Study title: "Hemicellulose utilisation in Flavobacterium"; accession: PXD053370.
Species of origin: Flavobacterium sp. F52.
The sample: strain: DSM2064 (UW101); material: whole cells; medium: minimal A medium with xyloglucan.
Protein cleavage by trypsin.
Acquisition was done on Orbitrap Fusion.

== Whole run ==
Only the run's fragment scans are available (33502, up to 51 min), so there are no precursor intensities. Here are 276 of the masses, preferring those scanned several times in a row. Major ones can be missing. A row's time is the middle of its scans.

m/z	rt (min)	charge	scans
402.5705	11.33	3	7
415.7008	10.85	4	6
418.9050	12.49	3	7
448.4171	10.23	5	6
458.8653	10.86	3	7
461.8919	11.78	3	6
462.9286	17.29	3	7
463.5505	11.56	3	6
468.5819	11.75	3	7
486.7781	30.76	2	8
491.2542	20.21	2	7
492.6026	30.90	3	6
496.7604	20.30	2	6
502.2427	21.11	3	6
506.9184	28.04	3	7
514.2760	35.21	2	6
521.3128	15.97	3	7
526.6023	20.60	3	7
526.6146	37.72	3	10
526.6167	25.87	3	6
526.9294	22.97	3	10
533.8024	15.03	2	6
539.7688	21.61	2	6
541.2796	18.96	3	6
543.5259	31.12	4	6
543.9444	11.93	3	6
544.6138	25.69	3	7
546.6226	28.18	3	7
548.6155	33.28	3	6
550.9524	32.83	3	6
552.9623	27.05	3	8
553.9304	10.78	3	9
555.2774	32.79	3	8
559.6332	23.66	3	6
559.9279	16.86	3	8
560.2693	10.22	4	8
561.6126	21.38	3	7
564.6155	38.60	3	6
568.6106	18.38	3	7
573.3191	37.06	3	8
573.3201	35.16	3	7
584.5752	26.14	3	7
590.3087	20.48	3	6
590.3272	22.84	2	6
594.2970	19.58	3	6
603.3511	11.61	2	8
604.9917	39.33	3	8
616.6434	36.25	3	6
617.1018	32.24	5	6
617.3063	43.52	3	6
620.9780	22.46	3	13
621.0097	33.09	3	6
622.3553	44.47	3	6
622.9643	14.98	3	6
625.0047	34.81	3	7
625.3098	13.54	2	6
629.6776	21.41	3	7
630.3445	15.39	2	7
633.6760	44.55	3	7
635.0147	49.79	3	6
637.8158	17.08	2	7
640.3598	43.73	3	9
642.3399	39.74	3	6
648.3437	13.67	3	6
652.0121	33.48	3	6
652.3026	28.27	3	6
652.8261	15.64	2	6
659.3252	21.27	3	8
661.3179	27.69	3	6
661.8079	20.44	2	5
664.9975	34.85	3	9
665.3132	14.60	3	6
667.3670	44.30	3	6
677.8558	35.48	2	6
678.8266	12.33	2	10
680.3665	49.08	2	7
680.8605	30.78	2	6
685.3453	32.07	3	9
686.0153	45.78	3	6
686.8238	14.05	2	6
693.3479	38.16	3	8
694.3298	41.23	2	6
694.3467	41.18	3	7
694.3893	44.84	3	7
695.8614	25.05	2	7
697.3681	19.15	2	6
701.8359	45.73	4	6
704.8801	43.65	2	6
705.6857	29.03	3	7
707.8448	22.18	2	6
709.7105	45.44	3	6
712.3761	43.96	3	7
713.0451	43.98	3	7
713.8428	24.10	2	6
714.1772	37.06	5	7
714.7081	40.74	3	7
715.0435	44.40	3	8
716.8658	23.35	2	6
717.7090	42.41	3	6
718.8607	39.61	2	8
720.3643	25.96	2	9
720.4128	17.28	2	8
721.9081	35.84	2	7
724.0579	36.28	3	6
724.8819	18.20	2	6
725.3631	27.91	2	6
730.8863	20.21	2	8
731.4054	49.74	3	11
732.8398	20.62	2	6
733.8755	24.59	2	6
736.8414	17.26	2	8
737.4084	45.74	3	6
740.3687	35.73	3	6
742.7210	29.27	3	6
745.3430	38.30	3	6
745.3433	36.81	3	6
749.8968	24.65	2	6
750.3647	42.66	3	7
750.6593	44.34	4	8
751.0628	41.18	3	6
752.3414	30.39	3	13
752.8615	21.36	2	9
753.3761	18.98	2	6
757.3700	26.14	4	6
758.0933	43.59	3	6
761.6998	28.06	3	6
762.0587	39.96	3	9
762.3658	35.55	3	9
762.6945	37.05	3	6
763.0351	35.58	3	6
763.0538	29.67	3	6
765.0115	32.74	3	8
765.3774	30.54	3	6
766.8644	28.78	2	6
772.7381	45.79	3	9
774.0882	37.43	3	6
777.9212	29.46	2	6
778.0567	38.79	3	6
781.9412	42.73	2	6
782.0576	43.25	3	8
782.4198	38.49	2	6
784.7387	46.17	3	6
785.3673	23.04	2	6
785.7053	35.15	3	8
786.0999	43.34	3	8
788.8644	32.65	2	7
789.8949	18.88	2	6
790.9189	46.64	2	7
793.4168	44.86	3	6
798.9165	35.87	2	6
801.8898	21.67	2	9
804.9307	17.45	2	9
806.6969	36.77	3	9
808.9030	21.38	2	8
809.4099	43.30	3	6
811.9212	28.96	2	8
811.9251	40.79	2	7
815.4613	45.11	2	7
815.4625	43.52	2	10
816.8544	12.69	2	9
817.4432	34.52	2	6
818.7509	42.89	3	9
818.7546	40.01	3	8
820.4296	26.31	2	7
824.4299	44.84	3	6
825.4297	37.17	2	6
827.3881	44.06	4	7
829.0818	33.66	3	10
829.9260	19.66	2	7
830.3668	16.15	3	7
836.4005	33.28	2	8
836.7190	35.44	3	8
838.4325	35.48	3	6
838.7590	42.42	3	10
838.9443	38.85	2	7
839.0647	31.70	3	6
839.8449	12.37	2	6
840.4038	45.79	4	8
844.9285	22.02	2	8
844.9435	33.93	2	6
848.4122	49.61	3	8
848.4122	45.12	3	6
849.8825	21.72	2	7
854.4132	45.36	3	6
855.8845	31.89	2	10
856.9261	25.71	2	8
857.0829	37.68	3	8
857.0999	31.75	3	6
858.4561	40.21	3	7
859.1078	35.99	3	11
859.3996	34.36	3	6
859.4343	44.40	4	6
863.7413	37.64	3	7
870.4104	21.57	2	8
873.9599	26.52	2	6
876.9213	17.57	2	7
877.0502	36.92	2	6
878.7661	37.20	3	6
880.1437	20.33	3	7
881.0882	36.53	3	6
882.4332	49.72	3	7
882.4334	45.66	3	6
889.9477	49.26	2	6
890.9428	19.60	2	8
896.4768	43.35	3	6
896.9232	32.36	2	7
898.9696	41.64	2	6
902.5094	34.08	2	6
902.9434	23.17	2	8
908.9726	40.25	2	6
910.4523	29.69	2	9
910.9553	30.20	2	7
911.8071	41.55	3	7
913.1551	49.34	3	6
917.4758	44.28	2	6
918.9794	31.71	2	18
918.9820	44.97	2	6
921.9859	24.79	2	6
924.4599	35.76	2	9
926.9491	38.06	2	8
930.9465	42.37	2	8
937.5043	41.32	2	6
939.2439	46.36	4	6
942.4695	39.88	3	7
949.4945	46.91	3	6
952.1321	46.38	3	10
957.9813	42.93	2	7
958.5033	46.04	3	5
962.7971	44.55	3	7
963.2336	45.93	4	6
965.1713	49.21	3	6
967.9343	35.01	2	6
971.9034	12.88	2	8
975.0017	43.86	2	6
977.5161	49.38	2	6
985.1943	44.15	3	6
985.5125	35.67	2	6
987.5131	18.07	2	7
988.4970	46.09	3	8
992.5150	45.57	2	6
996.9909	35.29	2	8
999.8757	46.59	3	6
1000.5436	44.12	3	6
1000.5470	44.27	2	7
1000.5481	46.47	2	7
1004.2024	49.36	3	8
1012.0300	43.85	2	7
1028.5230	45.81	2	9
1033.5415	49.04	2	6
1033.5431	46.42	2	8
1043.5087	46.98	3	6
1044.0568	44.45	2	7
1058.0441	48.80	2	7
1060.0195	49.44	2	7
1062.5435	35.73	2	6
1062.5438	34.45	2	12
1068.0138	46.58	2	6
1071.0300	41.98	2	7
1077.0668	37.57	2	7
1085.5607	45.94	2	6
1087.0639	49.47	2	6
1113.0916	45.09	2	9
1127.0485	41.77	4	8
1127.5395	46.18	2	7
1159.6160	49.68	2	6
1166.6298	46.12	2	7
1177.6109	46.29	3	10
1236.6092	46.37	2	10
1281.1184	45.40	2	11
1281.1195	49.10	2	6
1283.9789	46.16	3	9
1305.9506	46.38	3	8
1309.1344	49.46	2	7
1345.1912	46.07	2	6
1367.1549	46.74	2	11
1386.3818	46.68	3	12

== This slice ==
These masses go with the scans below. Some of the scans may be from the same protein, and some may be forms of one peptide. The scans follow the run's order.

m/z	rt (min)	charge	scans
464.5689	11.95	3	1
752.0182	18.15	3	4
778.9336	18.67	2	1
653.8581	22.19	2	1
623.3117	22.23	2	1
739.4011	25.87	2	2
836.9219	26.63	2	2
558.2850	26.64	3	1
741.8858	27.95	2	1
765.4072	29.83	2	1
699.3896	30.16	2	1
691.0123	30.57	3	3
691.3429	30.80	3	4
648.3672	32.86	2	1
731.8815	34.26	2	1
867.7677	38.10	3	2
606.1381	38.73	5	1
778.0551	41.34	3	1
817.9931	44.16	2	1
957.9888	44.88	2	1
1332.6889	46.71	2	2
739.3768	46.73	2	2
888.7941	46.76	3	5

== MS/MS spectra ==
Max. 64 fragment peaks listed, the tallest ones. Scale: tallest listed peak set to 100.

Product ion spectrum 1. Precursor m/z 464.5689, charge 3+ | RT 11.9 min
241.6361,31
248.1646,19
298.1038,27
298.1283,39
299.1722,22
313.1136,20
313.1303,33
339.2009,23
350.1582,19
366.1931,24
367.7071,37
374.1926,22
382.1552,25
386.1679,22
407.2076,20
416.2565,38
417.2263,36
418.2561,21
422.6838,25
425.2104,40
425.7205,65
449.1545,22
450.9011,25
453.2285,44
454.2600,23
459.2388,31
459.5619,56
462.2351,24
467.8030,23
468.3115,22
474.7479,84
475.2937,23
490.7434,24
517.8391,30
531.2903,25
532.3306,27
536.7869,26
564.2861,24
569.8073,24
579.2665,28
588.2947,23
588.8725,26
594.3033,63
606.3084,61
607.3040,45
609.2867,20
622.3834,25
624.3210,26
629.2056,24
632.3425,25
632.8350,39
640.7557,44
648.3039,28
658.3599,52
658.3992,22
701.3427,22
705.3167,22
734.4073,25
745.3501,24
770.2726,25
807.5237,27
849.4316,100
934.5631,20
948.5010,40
Best candidate: ESNIVDKTQETK
Match confidence: secure
Ion assignments:
- 248.16: y2
- 313.11: b3-H2O
- 367.71: y6 2+
- 474.75: y8 2+
- 531.29: y9 2+
- 588.29: y5-H2O
- 606.31: y5
- 734.41: y6
- 849.43: y7
- 948.50: y8

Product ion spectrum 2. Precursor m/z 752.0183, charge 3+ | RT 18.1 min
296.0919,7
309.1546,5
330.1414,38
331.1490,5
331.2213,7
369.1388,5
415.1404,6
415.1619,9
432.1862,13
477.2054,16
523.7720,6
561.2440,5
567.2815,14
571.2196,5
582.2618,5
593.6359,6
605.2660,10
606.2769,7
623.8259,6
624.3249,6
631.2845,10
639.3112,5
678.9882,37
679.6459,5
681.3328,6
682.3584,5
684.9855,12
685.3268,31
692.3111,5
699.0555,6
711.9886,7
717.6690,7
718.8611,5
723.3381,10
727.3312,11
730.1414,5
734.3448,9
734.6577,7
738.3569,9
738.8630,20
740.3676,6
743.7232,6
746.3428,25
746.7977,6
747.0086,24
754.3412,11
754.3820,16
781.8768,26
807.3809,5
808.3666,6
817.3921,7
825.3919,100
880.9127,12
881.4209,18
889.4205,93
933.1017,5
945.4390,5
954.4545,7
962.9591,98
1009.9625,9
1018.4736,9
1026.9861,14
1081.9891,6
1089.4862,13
Best candidate: SNQFQSSNDLSNTTAVNDRR
Match confidence: secure
Ion assignments:
- 330.14: b3
- 331.22: y2
- 477.21: b4
- 523.77: y9 2+
- 567.28: y10 2+
- 605.27: b5
- 623.83: y11 2+
- 624.32: y11 2+ M+1
- 681.33: y12 2+
- 692.31: b6
- 738.36: y13 2+
- 746.34: precursor-NH3 3+
- 781.88: y14 2+
- 825.39: y15 2+
- 880.91: y16-NH3 2+
- 881.42: y16-NH3 2+ M+1
- 889.42: y16 2+
- 954.45: y17-NH3 2+
- 962.96: y17 2+
- 1018.47: y18-NH3 2+
- 1026.99: y18 2+

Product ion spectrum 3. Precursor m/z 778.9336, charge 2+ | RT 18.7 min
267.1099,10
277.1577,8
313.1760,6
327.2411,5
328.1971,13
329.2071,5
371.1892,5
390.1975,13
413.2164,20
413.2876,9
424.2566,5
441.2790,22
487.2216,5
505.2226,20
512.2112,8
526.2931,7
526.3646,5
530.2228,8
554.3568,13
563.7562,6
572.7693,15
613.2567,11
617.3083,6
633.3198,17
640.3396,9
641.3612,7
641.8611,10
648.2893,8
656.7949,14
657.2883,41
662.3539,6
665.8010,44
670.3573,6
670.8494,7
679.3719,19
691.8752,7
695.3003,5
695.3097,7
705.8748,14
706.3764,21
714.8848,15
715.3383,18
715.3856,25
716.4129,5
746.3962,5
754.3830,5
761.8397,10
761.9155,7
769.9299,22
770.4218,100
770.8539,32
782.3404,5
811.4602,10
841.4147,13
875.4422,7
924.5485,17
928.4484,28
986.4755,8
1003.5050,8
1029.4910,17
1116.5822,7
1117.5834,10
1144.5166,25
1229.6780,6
Best candidate: KAQILQEIKDNEK
Match confidence: secure
Ion assignments:
- 328.20: b3
- 371.19: internal LQE
- 390.20: y3
- 413.29: a4
- 424.26: b4-NH3
- 441.28: b4
- 487.22: y4-H2O
- 505.22: y4
- 526.36: a5
- 554.36: b5
- 633.32: y5
- 641.36: b11 2+
- 641.86: b11 2+ M+1
- 670.36: y11-H2O 2+
- 670.85: y11-NH3 2+
- 679.37: y11 2+
- 705.87: b12 2+
- 706.38: y12-NH3 2+
- 714.88: y12 2+
- 715.39: y12 2+ M+1
- 746.40: y6
- 769.93: precursor-H2O 2+
- 770.42: precursor-NH3 2+
- 811.46: b7
- 875.44: y7
- 924.55: b8
- 986.48: y8-NH3
- 1003.51: y8
- 1116.58: y9
- 1117.58: y9 M+1
- 1229.68: y10
Further peaks fit a co-eluting peptide: EVWDTSSNNLHEK, 2+, precursor 779.86. Ions: y4 526.29, b4 530.22, y5 640.34, y6 754.38, y7 841.41, y8 928.45, y9 1029.49, y10 1144.52

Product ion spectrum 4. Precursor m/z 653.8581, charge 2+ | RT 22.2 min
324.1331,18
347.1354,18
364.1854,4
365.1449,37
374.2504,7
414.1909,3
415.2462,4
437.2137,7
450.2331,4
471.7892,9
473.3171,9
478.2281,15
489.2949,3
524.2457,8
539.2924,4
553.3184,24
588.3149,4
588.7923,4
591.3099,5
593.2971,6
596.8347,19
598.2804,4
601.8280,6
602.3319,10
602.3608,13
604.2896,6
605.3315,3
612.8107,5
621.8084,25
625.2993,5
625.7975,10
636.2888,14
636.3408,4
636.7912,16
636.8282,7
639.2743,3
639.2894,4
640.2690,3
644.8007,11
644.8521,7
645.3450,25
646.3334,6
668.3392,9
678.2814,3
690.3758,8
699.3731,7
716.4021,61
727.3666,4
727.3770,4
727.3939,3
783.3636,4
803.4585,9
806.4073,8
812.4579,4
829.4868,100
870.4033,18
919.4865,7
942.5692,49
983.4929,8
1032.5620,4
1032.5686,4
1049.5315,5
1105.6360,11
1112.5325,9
Best candidate: NSYIINEVAKR
Match confidence: secure
Ion assignments:
- 347.14: b3-H2O
- 364.19: internal SYI
- 365.14: b3
- 374.25: y3
- 415.25: y7 2+
- 450.23: a4
- 471.79: y8 2+
- 473.32: y4
- 478.23: b4
- 553.32: y9 2+
- 591.31: b5
- 596.83: y10 2+
- 602.36: y5
- 644.85: precursor-H2O 2+
- 645.35: precursor-NH3 2+
- 699.37: y6-NH3
- 716.40: y6
- 812.46: y7-NH3
- 829.49: y7
- 942.57: y8
- 1105.64: y9

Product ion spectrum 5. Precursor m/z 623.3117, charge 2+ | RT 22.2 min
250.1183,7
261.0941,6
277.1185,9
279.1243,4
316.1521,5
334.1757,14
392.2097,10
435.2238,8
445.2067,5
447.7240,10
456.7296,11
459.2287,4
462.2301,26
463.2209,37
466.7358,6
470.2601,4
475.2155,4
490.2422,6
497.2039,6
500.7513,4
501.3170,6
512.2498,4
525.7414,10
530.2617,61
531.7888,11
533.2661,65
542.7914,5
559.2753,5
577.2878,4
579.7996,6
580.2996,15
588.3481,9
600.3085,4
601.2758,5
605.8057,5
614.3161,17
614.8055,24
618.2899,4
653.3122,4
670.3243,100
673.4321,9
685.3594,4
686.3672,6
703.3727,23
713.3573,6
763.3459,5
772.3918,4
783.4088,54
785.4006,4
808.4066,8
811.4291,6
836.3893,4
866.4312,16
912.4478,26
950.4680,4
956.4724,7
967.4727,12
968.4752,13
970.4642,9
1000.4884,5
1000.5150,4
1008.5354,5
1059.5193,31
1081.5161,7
Best candidate: SVFELHASAER
Match confidence: secure
Ion assignments:
- 277.12: internal FE
- 334.18: b3
- 392.21: y7 2+
- 435.22: a4
- 445.21: b4-H2O
- 447.72: y8-H2O 2+
- 456.73: y8 2+
- 462.23: y4
- 463.22: b4
- 530.26: y9 2+
- 533.27: y5
- 579.80: y10 2+
- 614.81: precursor-NH3 2+
- 670.32: y6
- 713.36: b6
- 783.41: y7
- 912.45: y8
- 1059.52: y9

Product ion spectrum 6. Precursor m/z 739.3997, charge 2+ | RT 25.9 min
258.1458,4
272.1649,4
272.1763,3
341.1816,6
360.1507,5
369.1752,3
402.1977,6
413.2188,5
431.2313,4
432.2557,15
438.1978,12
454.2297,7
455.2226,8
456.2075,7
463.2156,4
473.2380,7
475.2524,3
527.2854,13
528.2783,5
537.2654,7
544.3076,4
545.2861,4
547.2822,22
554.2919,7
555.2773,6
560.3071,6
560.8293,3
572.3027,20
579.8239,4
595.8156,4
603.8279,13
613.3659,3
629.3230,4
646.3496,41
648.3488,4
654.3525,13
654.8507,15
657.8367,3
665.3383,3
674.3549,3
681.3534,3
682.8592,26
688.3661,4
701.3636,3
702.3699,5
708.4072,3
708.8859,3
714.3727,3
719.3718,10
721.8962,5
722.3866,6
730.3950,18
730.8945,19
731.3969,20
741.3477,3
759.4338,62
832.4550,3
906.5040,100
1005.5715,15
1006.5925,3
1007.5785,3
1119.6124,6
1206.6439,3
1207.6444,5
Best candidate: LGTSNVFIVDKER
Match confidence: secure
Ion assignments:
- 258.15: internal KE
- 341.18: b4-H2O
- 360.15: internal GTSN
- 402.20: internal TSNV
- 432.26: y3
- 455.22: b5-H2O
- 456.21: b5-NH3
- 473.24: b5
- 475.25: internal FIVD
- 544.31: a6
- 547.28: y4
- 554.29: b6-H2O
- 555.28: b6-NH3
- 560.31: y9 2+
- 572.30: b6
- 603.83: y10 2+
- 629.32: y5-NH3
- 646.35: y5
- 654.35: y11 2+
- 654.85: y11 2+ M+1
- 682.86: y12 2+
- 701.36: b7-H2O
- 719.37: b7
- 730.40: precursor-H2O 2+
- 730.89: precursor-NH3 2+
- 731.40: precursor-NH3 2+ M+1
- 759.43: y6
- 832.46: b8
- 906.50: y7
- 1005.57: y8
- 1119.61: y9
- 1206.64: y10
- 1207.64: y10 M+1

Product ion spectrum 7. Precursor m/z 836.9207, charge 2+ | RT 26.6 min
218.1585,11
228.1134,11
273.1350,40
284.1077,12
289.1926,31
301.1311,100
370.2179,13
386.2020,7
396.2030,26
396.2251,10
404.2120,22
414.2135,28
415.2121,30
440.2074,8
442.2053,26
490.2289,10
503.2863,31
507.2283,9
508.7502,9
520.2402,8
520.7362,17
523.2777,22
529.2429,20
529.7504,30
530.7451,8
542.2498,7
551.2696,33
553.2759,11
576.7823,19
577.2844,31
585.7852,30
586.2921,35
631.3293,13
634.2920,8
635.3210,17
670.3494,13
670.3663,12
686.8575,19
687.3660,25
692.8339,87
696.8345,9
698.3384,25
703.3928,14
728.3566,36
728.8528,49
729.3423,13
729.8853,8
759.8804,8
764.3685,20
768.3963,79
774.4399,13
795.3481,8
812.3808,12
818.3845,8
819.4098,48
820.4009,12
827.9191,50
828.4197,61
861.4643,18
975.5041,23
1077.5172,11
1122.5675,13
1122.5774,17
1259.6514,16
Best candidate: HYLHFNSASLVDAAK
Match confidence: secure
Source protein: Deoxyhypusine synthase (NU08_2286, A0A444VYJ5, Flavobacterium anhuiense)
Ion assignments:
- 273.14: a2
- 289.19: y3
- 301.13: b2
- 386.20: y4-H2O
- 396.20: b3-H2O
- 404.21: y4
- 414.21: b3
- 503.29: y5
- 520.24: b9-H2O 2+
- 520.74: b9-NH3 2+
- 523.28: a4
- 529.24: b9 2+
- 551.27: b4
- 553.28: y11-NH3 2+
- 576.78: b10-H2O 2+
- 577.28: b10-NH3 2+
- 585.79: b10 2+
- 586.29: b10 2+ M+1
- 635.32: b11 2+
- 686.86: y13 2+
- 692.83: b12 2+
- 698.34: b5
- 703.39: y7
- 728.36: b13 2+
- 728.85: b13 2+ M+1
- 759.88: y14-NH3 2+
- 768.40: y14 2+
- 774.44: y8
- 795.35: b6-NH3
- 812.38: b6
- 827.92: precursor-H2O 2+
- 828.42: precursor-NH3 2+
- 861.46: y9
- 975.50: y10
- 1122.58: y11
- 1259.65: y12

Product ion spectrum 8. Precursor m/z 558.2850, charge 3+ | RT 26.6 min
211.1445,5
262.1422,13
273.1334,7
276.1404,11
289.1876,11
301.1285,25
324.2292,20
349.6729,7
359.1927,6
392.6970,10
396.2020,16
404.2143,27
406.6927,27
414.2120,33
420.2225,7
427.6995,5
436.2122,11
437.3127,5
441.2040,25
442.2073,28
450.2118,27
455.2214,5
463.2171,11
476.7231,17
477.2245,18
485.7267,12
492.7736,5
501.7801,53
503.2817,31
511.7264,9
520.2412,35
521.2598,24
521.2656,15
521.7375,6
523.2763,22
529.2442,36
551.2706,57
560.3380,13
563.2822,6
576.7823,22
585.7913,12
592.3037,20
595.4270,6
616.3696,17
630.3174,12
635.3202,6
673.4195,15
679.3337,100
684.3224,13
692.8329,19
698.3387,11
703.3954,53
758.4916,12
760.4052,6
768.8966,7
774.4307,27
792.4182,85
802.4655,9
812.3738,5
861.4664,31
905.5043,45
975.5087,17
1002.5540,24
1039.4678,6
The same neutral mass as scan 7, at another charge and at about the same time. Shared peaks include scan 7's b12 2+, y3, y4, y5, y7, y8, y9 and y10.
Best candidate: HYLHFNSASLVDAAK
Match confidence: secure
Source protein: Deoxyhypusine synthase (NU08_2286, A0A444VYJ5, Flavobacterium anhuiense)
Ion assignments:
- 273.13: a2
- 276.14: b4 2+
- 289.19: y3
- 301.13: b2
- 349.67: b5 2+
- 359.19: internal SASL
- 396.20: b3-H2O
- 404.21: y4
- 406.69: b6 2+
- 414.21: b3
- 441.20: b7-H2O 2+
- 450.21: b7 2+
- 476.72: b8-H2O 2+
- 477.22: b8-H2O 2+ M+1
- 485.73: b8 2+
- 503.28: y5
- 520.24: b9-H2O 2+
- 523.28: a4
- 529.24: b9 2+
- 551.27: b4
- 576.78: b10-H2O 2+
- 585.79: b10 2+
- 616.37: y6
- 630.32: y12 2+
- 635.32: b11 2+
- 684.32: b12-NH3 2+
- 692.83: b12 2+
- 698.34: b5
- 703.40: y7
- 774.43: y8
- 812.37: b6
- 861.47: y9
- 975.51: y10
- 1039.47: b9-H2O
Further peaks fit a co-eluting peptide: IPLISATGSTR, 2+, precursor 558.32. Ions: b2 211.14, b3 324.23, b4 437.31, y5 521.27, y6 592.30, y7 679.33, y8 792.42, y9 905.50, y10 1002.55

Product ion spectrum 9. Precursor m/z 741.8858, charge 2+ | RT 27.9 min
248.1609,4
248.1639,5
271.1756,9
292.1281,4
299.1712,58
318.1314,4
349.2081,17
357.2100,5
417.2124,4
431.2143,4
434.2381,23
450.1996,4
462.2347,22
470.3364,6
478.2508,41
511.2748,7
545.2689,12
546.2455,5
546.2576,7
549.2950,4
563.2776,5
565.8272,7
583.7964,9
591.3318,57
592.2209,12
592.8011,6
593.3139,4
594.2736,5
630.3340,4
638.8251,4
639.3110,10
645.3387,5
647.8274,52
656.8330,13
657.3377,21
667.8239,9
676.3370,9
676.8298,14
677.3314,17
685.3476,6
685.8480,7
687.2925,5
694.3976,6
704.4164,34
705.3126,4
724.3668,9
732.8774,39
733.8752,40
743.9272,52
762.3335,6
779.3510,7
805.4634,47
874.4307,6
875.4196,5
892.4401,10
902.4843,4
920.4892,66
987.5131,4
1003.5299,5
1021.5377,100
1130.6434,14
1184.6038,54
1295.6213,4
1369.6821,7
Best candidate: LGQYTDTIIETTK
Match confidence: secure
Ion assignments:
- 248.16: y2
- 271.18: a3
- 292.13: internal QY
- 299.17: b3
- 318.13: internal TDT
- 349.21: y3
- 431.21: internal TDTI
- 434.24: a4
- 450.20: internal GQYT
- 462.23: b4
- 478.25: y4
- 511.27: y9 2+
- 545.27: b5-H2O
- 546.26: b5-NH3
- 563.28: b5
- 583.80: y10-H2O 2+
- 591.33: y5
- 592.80: y10 2+
- 647.83: y11-H2O 2+
- 656.83: y11 2+
- 657.34: y11 2+ M+1
- 676.34: y12-H2O 2+
- 676.83: y12-NH3 2+
- 677.33: y12-NH3 2+ M+1
- 685.35: y12 2+
- 685.85: y12 2+ M+1
- 704.42: y6
- 732.88: precursor-H2O 2+
- 762.33: b7-NH3
- 779.35: b7
- 805.46: y7
- 874.43: b8-H2O
- 875.42: b8-NH3
- 892.44: b8
- 902.48: y8-H2O
- 920.49: y8
- 987.51: b9-H2O
- 1003.53: y9-H2O
- 1021.54: y9
- 1184.60: y10
- 1295.62: y11-NH3
- 1369.68: y12

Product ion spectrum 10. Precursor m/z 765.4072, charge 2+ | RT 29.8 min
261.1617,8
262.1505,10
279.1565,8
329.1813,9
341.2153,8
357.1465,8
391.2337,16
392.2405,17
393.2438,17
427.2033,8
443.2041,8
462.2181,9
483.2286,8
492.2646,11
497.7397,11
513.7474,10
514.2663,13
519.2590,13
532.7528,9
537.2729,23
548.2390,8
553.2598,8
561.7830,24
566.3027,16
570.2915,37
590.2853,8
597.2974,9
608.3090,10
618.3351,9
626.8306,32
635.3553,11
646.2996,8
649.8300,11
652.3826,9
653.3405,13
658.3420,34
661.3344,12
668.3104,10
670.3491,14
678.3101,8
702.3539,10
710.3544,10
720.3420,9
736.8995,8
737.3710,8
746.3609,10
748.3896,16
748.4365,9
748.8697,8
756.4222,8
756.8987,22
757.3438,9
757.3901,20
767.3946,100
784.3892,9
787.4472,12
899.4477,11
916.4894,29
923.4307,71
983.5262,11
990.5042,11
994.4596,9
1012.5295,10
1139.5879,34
Best candidate: GILDRDNNLQIMK
Match confidence: secure
Ion assignments:
- 391.23: y3
- 561.78: b10-NH3 2+
- 566.30: y9 2+
- 570.29: b10 2+
- 626.83: b11 2+
- 670.35: b6
- 736.90: y12 2+
- 756.90: precursor-NH3 2+
- 784.39: b7
- 1139.59: b10

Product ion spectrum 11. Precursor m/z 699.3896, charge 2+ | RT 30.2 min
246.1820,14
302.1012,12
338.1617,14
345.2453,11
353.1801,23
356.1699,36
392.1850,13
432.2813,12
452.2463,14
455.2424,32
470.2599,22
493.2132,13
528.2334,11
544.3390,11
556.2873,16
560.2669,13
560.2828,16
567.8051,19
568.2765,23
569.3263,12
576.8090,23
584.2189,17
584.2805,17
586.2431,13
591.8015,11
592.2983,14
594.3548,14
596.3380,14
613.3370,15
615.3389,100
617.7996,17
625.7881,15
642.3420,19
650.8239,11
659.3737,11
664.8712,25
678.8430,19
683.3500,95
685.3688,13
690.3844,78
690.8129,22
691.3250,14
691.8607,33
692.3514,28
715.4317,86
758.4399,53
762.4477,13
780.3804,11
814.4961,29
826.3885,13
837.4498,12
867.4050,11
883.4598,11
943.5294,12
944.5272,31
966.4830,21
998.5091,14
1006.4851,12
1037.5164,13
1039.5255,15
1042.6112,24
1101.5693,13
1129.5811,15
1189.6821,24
Best candidate: HAFVEVPSVSVVK
Match confidence: secure
Source protein: Phenylalanyl-tRNA synthetase subunit alpha (NU08_1749, A0A444W0M5, Flavobacterium anhuiense)
Ion assignments:
- 246.18: y2
- 338.16: b3-H2O
- 345.25: y3
- 356.17: b3
- 432.28: y4
- 455.24: b4
- 470.26: internal PSVSV
- 556.29: a5
- 567.81: b11-H2O 2+
- 569.33: internal PSVSVV
- 576.81: b11 2+
- 584.28: b5
- 683.35: b6
- 690.38: precursor-H2O 2+
- 715.43: y7
- 814.50: y8
- 943.53: y9
- 1042.61: y10
- 1189.68: y11

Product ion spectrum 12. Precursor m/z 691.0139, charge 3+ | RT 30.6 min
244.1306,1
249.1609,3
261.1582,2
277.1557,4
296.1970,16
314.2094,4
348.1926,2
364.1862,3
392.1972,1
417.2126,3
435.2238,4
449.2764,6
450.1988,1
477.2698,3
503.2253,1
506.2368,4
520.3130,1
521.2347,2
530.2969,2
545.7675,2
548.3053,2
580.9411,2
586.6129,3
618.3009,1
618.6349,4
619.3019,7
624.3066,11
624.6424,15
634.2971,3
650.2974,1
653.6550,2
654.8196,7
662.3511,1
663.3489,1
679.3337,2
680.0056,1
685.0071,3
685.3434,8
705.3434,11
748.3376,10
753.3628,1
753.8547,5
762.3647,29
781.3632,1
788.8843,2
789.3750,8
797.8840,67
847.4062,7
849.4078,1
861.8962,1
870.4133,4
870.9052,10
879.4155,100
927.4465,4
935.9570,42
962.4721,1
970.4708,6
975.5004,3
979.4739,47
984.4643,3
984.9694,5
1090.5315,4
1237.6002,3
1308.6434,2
Best candidate: LSIYANTAFDKVNQNMNK
Match confidence: secure
Ion assignments:
- 244.13: y2-NH3
- 249.16: internal IY-CO
- 261.16: y2
- 277.16: internal IY
- 296.20: b3-H2O
- 314.21: b3
- 348.19: internal IYA
- 364.19: internal SIY
- 392.20: y3
- 435.22: internal SIYA
- 449.28: a4
- 450.20: internal YANT
- 477.27: b4
- 506.24: y4
- 520.31: a5
- 530.30: b5-H2O
- 545.77: y9 2+
- 548.31: b5
- 586.61: y15 3+
- 619.30: y10 2+
- 624.31: y16 3+
- 624.64: y16 3+ M+1
- 634.30: y5
- 654.82: y11 2+
- 662.35: b6
- 685.01: precursor-H2O 3+
- 685.34: precursor-NH3 3+
- 705.34: y12 2+
- 748.34: y6
- 753.36: y13-H2O 2+
- 753.85: y13-NH3 2+
- 762.36: y13 2+
- 788.88: y14-H2O 2+
- 789.38: y14-NH3 2+
- 797.88: y14 2+
- 847.41: y7
- 870.41: y15-H2O 2+
- 870.91: y15-NH3 2+
- 879.42: y15 2+
- 927.45: y16-NH3 2+
- 935.96: y16 2+
- 970.47: y17-H2O 2+
- 975.50: y8
- 979.47: y17 2+
- 1090.53: y9
- 1237.60: y10
- 1308.64: y11

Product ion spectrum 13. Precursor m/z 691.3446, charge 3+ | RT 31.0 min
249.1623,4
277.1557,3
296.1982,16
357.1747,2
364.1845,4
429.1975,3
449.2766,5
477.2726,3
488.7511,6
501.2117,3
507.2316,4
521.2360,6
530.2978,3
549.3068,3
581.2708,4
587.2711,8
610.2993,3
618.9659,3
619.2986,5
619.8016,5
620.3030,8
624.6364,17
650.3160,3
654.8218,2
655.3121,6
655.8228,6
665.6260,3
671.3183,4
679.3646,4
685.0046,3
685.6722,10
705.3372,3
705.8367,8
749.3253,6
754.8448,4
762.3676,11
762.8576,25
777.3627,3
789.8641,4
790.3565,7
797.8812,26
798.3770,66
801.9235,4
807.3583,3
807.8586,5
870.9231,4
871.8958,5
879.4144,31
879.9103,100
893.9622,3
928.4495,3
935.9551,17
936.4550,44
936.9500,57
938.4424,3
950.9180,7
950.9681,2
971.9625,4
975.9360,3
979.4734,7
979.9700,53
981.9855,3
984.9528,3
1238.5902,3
Best candidate: LSIYANTAFDKVNQNMN[Deamidated]K
Match confidence: uncertain
Lower-ranked matches: LSIYANTAFDKVNQN[Deamidated]MNK (uncertain)
The site of the modification is ambiguous.
Ion assignments (first sequence):
- 249.16: internal IY-CO
- 277.16: internal IY
- 296.20: b3-H2O
- 364.18: internal SIY
- 449.28: a4
- 477.27: b4
- 488.75: y8 2+
- 507.23: y4
- 530.30: b5-H2O
- 619.80: y10 2+
- 620.30: y10 2+ M+1
- 624.64: y16 3+
- 655.31: y11 2+
- 685.67: precursor-NH3 3+
- 705.84: y12 2+
- 749.33: y6
- 762.86: y13 2+
- 789.86: y14-NH3 2+
- 798.38: y14 2+
- 879.91: y15 2+
- 936.46: y16 2+
- 936.95: y16 2+ M+1
- 979.97: y17 2+
- 1238.59: y10

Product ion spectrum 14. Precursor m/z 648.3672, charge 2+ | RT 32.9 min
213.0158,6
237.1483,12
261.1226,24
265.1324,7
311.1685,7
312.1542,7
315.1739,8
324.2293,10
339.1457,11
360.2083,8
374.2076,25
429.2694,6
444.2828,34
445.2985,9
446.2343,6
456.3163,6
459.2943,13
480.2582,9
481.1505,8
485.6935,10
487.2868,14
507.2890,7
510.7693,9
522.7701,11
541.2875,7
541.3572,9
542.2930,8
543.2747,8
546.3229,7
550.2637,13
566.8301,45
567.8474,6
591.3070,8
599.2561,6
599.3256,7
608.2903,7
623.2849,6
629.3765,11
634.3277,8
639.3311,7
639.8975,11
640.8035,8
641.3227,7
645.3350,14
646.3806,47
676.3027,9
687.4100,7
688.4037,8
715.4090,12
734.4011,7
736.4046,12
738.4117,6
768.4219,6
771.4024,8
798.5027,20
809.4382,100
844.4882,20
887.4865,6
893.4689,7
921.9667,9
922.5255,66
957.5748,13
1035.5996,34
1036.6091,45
Best candidate: YPIIYTTPSIK
Match confidence: secure
Ion assignments:
- 261.12: b2
- 315.17: y6-NH3 2+
- 324.23: internal PII
- 374.21: b3
- 444.28: y4
- 459.29: a4
- 487.29: b4
- 566.83: y10 2+
- 646.38: y6
- 809.44: y7
- 922.53: y8
- 1035.60: y9

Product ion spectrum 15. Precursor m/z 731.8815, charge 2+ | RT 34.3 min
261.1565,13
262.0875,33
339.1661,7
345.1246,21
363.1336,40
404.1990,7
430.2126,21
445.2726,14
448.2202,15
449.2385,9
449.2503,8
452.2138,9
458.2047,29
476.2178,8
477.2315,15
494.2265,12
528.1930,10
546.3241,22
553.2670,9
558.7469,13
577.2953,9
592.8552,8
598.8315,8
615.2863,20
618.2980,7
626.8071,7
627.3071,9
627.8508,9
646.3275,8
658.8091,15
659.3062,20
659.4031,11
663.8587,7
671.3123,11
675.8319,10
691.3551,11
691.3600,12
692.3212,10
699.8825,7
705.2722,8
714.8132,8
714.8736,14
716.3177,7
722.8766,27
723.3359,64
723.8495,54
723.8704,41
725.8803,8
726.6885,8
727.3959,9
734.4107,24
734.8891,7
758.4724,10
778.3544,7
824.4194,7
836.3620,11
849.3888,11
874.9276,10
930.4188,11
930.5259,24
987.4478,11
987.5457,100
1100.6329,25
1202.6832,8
Best candidate: M[Oxidation]NTIGGDVLTAINK
Match confidence: secure
Ion assignments:
- 261.16: y2
- 262.09: b2
- 345.12: b3-H2O
- 363.13: b3
- 445.27: y4
- 448.22: a4
- 458.20: b4-H2O
- 476.22: b4
- 546.32: y5
- 659.40: y6
- 699.88: precursor-CH4SO 2+
- 722.88: precursor-H2O 2+
- 758.47: y7
- 930.53: y9
- 987.55: y10
- 1100.63: y11
Further peaks fit a co-eluting peptide: FSIEGHTDNTGSAK, 2+, precursor 732.34. Ions: b4 477.23, y6 577.30, b6 671.31, y7 692.32, y10 987.45

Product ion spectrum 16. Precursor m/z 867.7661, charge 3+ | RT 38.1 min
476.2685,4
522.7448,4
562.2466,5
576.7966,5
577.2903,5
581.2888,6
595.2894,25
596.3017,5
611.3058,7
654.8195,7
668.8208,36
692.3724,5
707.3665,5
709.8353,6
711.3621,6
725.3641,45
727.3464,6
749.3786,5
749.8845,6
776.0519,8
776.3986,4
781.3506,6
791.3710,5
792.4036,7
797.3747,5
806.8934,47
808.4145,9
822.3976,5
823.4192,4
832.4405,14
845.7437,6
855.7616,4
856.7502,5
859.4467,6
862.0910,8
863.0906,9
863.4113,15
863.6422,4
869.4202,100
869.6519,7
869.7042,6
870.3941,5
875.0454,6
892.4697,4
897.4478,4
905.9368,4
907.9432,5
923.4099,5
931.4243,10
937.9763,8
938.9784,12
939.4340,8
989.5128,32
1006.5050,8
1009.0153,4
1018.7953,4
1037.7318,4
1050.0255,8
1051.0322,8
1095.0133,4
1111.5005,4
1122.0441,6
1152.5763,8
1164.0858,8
Best candidate: FQNLSHPDLHFIYPTVTTEDVK
Match confidence: probable
Ion assignments:
- 576.80: y10 2+
- 595.29: b10 2+
- 668.82: b11 2+
- 725.36: b12 2+
- 727.35: b6
- 806.89: b13 2+
- 823.42: y14-NH3 2+
- 862.09: precursor-NH3 3+
- 892.47: y8
- 897.45: b15-NH3 2+
- 905.94: b15 2+
- 937.98: y16 2+
- 939.43: b8
- 989.51: y9
- 1006.51: y17 2+
- 1050.03: y18 2+
- 1152.58: y10

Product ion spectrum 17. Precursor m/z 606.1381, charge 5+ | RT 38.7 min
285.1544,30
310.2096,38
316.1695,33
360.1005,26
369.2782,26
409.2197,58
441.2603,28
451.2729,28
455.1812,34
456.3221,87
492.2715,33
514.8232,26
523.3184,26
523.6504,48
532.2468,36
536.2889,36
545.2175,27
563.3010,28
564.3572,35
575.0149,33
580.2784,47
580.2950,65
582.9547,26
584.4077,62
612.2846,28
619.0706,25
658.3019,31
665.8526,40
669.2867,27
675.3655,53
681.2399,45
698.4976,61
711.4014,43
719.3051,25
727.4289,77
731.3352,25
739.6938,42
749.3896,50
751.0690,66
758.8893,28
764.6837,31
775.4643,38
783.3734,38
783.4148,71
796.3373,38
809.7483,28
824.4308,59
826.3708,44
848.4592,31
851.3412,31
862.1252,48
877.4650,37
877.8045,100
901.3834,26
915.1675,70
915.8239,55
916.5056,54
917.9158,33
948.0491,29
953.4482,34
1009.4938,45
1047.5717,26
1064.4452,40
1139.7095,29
Best candidate: IAVLGLNPHC[Carbamidomethyl]GDGGVIGKEDDLVLKPVLK
Match confidence: probable
Ion assignments:
- 456.32: y4
- 575.01: y16 3+
- 584.41: y5
- 727.43: y13 2+
- 775.46: y14-NH3 2+
- 877.47: y25 3+
- 877.80: y25 3+ M+1
- 915.17: y26 3+
- 948.05: y18 2+
- 1047.57: y20-H2O 2+
- 1139.71: y10

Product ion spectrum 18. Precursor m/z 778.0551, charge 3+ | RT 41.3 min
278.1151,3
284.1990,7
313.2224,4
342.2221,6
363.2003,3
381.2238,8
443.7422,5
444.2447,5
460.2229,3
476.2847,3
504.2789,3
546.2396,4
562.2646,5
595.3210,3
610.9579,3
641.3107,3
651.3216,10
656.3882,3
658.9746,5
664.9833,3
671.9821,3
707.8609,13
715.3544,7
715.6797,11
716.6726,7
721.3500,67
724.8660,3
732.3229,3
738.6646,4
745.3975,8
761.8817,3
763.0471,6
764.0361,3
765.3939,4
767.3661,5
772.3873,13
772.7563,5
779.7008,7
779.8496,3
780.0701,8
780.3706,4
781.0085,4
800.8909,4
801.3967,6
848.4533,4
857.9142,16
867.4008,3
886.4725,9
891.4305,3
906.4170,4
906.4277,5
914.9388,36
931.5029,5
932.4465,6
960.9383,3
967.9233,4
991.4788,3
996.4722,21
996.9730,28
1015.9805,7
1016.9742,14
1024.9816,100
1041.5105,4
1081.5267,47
Best candidate: GIIGYNNWLDNWTEFKPHK
Match confidence: secure
Ion assignments:
- 278.12: internal YN
- 284.20: b3
- 381.22: y3
- 443.74: y7 2+
- 444.24: y7 2+ M+1
- 476.28: a5
- 504.28: b5
- 651.32: y10 2+
- 656.39: y5
- 707.86: y11 2+
- 715.35: b7-NH3
- 721.35: y17 3+
- 772.39: precursor-NH3 3+
- 800.89: y12 2+
- 801.40: y12 2+ M+1
- 857.91: y13 2+
- 886.47: y7
- 906.43: y14-NH3 2+
- 914.94: y14 2+
- 996.47: y15 2+
- 996.97: y15 2+ M+1
- 1015.98: b17-H2O 2+
- 1024.98: b17 2+
- 1081.53: y17 2+

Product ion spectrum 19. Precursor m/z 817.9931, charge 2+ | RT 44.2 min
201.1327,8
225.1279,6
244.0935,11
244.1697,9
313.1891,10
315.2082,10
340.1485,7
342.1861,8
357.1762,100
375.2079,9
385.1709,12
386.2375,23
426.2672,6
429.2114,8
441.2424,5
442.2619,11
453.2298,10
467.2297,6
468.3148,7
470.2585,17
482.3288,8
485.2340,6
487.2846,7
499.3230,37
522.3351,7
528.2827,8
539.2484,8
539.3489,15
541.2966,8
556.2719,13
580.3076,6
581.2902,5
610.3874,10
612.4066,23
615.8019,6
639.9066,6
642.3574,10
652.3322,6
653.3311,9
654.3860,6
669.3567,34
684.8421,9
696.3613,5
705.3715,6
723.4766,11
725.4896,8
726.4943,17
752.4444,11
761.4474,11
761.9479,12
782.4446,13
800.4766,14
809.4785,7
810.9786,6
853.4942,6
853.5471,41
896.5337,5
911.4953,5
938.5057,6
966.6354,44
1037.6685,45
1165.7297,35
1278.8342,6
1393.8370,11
Best candidate: IQDIQAIQLLLAAPK
Match confidence: secure
Source protein: Bifunctional oligoribonuclease and PAP phosphatase NrnA (nrnA, A0AAC9CWR1, Flavobacterium anhuiense)
Ion assignments:
- 244.09: internal QD
- 244.17: y2
- 313.19: internal IQA
- 340.15: b3-NH3
- 357.18: b3
- 386.24: y4
- 426.27: internal IQAI
- 441.24: internal QAIQ
- 442.26: a4
- 453.23: b4-NH3
- 468.31: internal IQLL
- 470.26: b4
- 485.23: internal QDIQ
- 499.32: y5
- 580.31: b5-H2O
- 581.29: b5-NH3
- 612.41: y6
- 639.91: y12 2+
- 652.33: b6-NH3
- 669.36: b6
- 725.49: y7
- 752.44: y14-H2O 2+
- 761.45: y14 2+
- 761.95: y14 2+ M+1
- 782.44: b7
- 809.48: precursor-NH3 2+
- 853.55: y8
- 966.64: y9
- 1037.67: y10
- 1165.73: y11
- 1393.84: y13

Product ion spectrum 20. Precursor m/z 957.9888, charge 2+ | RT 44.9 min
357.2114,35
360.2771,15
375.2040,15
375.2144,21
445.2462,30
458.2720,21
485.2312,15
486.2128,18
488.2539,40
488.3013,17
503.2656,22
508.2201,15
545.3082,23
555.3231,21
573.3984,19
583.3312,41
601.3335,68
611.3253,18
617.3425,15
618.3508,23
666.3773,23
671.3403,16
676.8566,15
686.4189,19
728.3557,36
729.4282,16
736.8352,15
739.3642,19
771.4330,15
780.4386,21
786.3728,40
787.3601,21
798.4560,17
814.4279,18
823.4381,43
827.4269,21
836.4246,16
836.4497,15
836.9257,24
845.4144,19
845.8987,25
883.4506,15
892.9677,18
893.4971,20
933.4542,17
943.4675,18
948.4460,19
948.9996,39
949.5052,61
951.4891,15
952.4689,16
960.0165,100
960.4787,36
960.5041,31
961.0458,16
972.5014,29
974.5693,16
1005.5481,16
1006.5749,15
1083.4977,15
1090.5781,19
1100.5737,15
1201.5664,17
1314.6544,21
Best candidate: MLLSGVLEEYYEIDLK
Match confidence: probable
Source protein: Deoxyhypusine synthase (NU08_2286, A0A444VYJ5, Flavobacterium anhuiense)
Ion assignments:
- 357.21: y3-H2O
- 375.21: y3
- 445.25: b4
- 488.30: y4
- 583.33: b6-H2O
- 601.33: b6
- 617.34: y5
- 827.43: y14-NH3 2+
- 883.45: y15-H2O 2+
- 943.47: y7
- 949.00: precursor-H2O 2+
- 949.51: precursor-H2O 2+ M+1
- 972.50: b9
- 1201.57: y9
- 1314.65: y10

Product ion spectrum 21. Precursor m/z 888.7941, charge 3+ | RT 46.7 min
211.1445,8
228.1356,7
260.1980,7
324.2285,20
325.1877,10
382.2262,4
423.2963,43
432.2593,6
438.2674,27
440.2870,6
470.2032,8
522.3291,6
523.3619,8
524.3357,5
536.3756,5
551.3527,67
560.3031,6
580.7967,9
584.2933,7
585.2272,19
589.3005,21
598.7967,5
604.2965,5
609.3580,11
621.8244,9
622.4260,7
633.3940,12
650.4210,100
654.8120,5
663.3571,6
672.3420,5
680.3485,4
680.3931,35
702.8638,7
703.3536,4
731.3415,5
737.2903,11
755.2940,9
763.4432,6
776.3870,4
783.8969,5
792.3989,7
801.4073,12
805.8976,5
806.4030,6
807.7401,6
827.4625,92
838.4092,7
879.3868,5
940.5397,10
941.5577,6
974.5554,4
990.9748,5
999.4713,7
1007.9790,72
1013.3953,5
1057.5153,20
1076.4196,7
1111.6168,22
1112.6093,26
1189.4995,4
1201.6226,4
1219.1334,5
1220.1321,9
Best candidate: NLPIIVPGWEDSTMGNIFASYVIK
Match confidence: secure
Source protein: Deoxyhypusine synthase (NU08_2286, A0A444VYJ5, Flavobacterium anhuiense)
Ion assignments:
- 211.14: internal LP
- 228.14: b2
- 260.20: y2
- 324.23: internal LPI
- 325.19: b3
- 423.30: internal PIIV
- 438.27: b4
- 470.20: internal PGWE
- 522.33: y4
- 523.36: a5
- 551.35: b5
- 585.23: internal PGWED
- 609.36: y5
- 621.82: y11 2+
- 622.43: a6
- 633.39: b6-NH3
- 650.42: b6
- 663.36: y12-H2O 2+
- 672.34: y12 2+
- 680.39: y6
- 827.46: y7
- 940.54: y8
- 999.47: y18-NH3 2+
- 1007.98: y18 2+
- 1057.52: y19 2+
- 1111.62: y10
- 1219.13: y22 2+

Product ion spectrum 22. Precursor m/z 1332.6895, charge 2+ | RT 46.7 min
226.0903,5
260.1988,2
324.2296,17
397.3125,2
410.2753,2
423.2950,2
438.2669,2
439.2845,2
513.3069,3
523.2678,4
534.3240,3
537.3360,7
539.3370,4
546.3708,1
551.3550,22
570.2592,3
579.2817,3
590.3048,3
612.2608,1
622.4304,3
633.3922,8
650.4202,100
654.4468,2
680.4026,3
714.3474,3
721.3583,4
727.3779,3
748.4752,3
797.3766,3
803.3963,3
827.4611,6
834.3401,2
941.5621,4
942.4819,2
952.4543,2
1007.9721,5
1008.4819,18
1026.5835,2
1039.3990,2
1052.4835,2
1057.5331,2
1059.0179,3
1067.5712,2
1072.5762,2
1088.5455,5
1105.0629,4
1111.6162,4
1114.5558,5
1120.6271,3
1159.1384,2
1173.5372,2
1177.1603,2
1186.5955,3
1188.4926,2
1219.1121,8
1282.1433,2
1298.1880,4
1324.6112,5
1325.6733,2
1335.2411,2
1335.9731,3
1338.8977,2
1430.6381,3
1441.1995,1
The same neutral mass as scan 21, at another charge and at about the same time. Recurring here: scan 21's b6, y2, y6, y7, y10, y18 2+, y19 2+ and y22 2+.
Best candidate: NLPIIVPGWEDSTMGNIFASYVIK
Match confidence: probable
Source protein: Deoxyhypusine synthase (NU08_2286, A0A444VYJ5, Flavobacterium anhuiense)
Ion assignments:
- 260.20: y2
- 324.23: internal LPI
- 410.28: a4
- 423.30: internal PIIV
- 438.27: b4
- 534.32: b5-NH3
- 551.36: b5
- 622.43: a6
- 633.39: b6-NH3
- 650.42: b6
- 680.40: y6
- 827.46: y7
- 1007.97: y18 2+
- 1057.53: y19 2+
- 1105.06: y20-H2O 2+
- 1111.62: y10
- 1219.11: y22 2+
- 1325.67: y12-H2O

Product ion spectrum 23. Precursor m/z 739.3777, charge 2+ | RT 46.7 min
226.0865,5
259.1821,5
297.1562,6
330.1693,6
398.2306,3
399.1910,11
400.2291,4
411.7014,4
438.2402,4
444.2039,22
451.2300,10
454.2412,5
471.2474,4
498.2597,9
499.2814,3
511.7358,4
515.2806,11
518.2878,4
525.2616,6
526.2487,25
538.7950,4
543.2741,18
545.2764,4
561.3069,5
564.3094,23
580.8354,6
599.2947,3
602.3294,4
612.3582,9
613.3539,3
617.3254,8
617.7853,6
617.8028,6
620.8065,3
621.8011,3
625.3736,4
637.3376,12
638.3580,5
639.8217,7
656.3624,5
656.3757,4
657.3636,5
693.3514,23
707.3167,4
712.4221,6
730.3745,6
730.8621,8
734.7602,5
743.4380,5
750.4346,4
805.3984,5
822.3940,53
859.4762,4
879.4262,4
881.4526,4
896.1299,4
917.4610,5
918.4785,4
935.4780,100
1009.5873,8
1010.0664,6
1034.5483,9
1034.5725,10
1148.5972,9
Best candidate: SLENVLEELFER
Match confidence: secure
Source protein: SMI1 / KNR4 family (SUKH-1) (SAMN02927916_4245, A0ABY0M5T3, Flavobacterium anhuiense)
Ion assignments:
- 330.17: b3
- 411.70: y6 2+
- 444.20: b4
- 451.23: y3
- 515.28: a5
- 525.26: b5-H2O
- 526.25: b5-NH3
- 543.27: b5
- 564.31: y4
- 638.36: b6-H2O
- 656.36: b6
- 693.35: y5
- 730.37: precursor-H2O 2+
- 730.86: precursor-NH3 2+
- 822.39: y6
- 917.46: y7-H2O
- 935.48: y7
- 1034.55: y8
- 1148.60: y9

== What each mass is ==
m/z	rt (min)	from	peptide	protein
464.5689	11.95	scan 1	ESNIVDKTQETK	-
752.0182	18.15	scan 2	SNQFQSSNDLSNTTAVNDRR	-
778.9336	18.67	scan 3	KAQILQEIKDNEK	-
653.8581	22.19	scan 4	NSYIINEVAKR	-
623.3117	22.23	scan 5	SVFELHASAER	-
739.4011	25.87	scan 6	LGTSNVFIVDKER	-
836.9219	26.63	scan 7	HYLHFNSASLVDAAK	Deoxyhypusine synthase (A0A444VYJ5)
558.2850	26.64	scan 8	HYLHFNSASLVDAAK	Deoxyhypusine synthase (A0A444VYJ5)
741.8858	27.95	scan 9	LGQYTDTIIETTK	-
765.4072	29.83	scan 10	GILDRDNNLQIMK	-
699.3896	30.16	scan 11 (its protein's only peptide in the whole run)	HAFVEVPSVSVVK	Phenylalanyl-tRNA synthetase subunit alpha (A0A444W0M5) (rests on one peptide)
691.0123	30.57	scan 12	LSIYANTAFDKVNQNMNK	-
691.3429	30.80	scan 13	LSIYANTAFDKVNQNMN[Deamidated]K (site uncertain)	-
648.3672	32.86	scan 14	YPIIYTTPSIK	-
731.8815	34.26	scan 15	M[Oxidation]NTIGGDVLTAINK	-
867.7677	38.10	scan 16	FQNLSHPDLHFIYPTVTTEDVK	-
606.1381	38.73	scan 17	IAVLGLNPHC[Carbamidomethyl]GDGGVIGKEDDLVLKPVLK	-
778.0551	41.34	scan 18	GIIGYNNWLDNWTEFKPHK	-
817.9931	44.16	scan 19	IQDIQAIQLLLAAPK	nrnA
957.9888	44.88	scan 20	MLLSGVLEEYYEIDLK	Deoxyhypusine synthase (A0A444VYJ5)
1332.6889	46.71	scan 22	NLPIIVPGWEDSTMGNIFASYVIK	Deoxyhypusine synthase (A0A444VYJ5)
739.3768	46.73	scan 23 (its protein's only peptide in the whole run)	SLENVLEELFER	SMI1 / KNR4 family (SUKH-1) (A0ABY0M5T3) (rests on one peptide)
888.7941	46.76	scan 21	NLPIIVPGWEDSTMGNIFASYVIK	Deoxyhypusine synthase (A0A444VYJ5)

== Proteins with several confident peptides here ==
- Scans 7, 8, 20, 21 and 22: 3 peptides of Deoxyhypusine synthase (NU08_2286, A0A444VYJ5, Flavobacterium anhuiense). These scans cover residues 12-26, 153-168 and 179-202 of its 322 residues.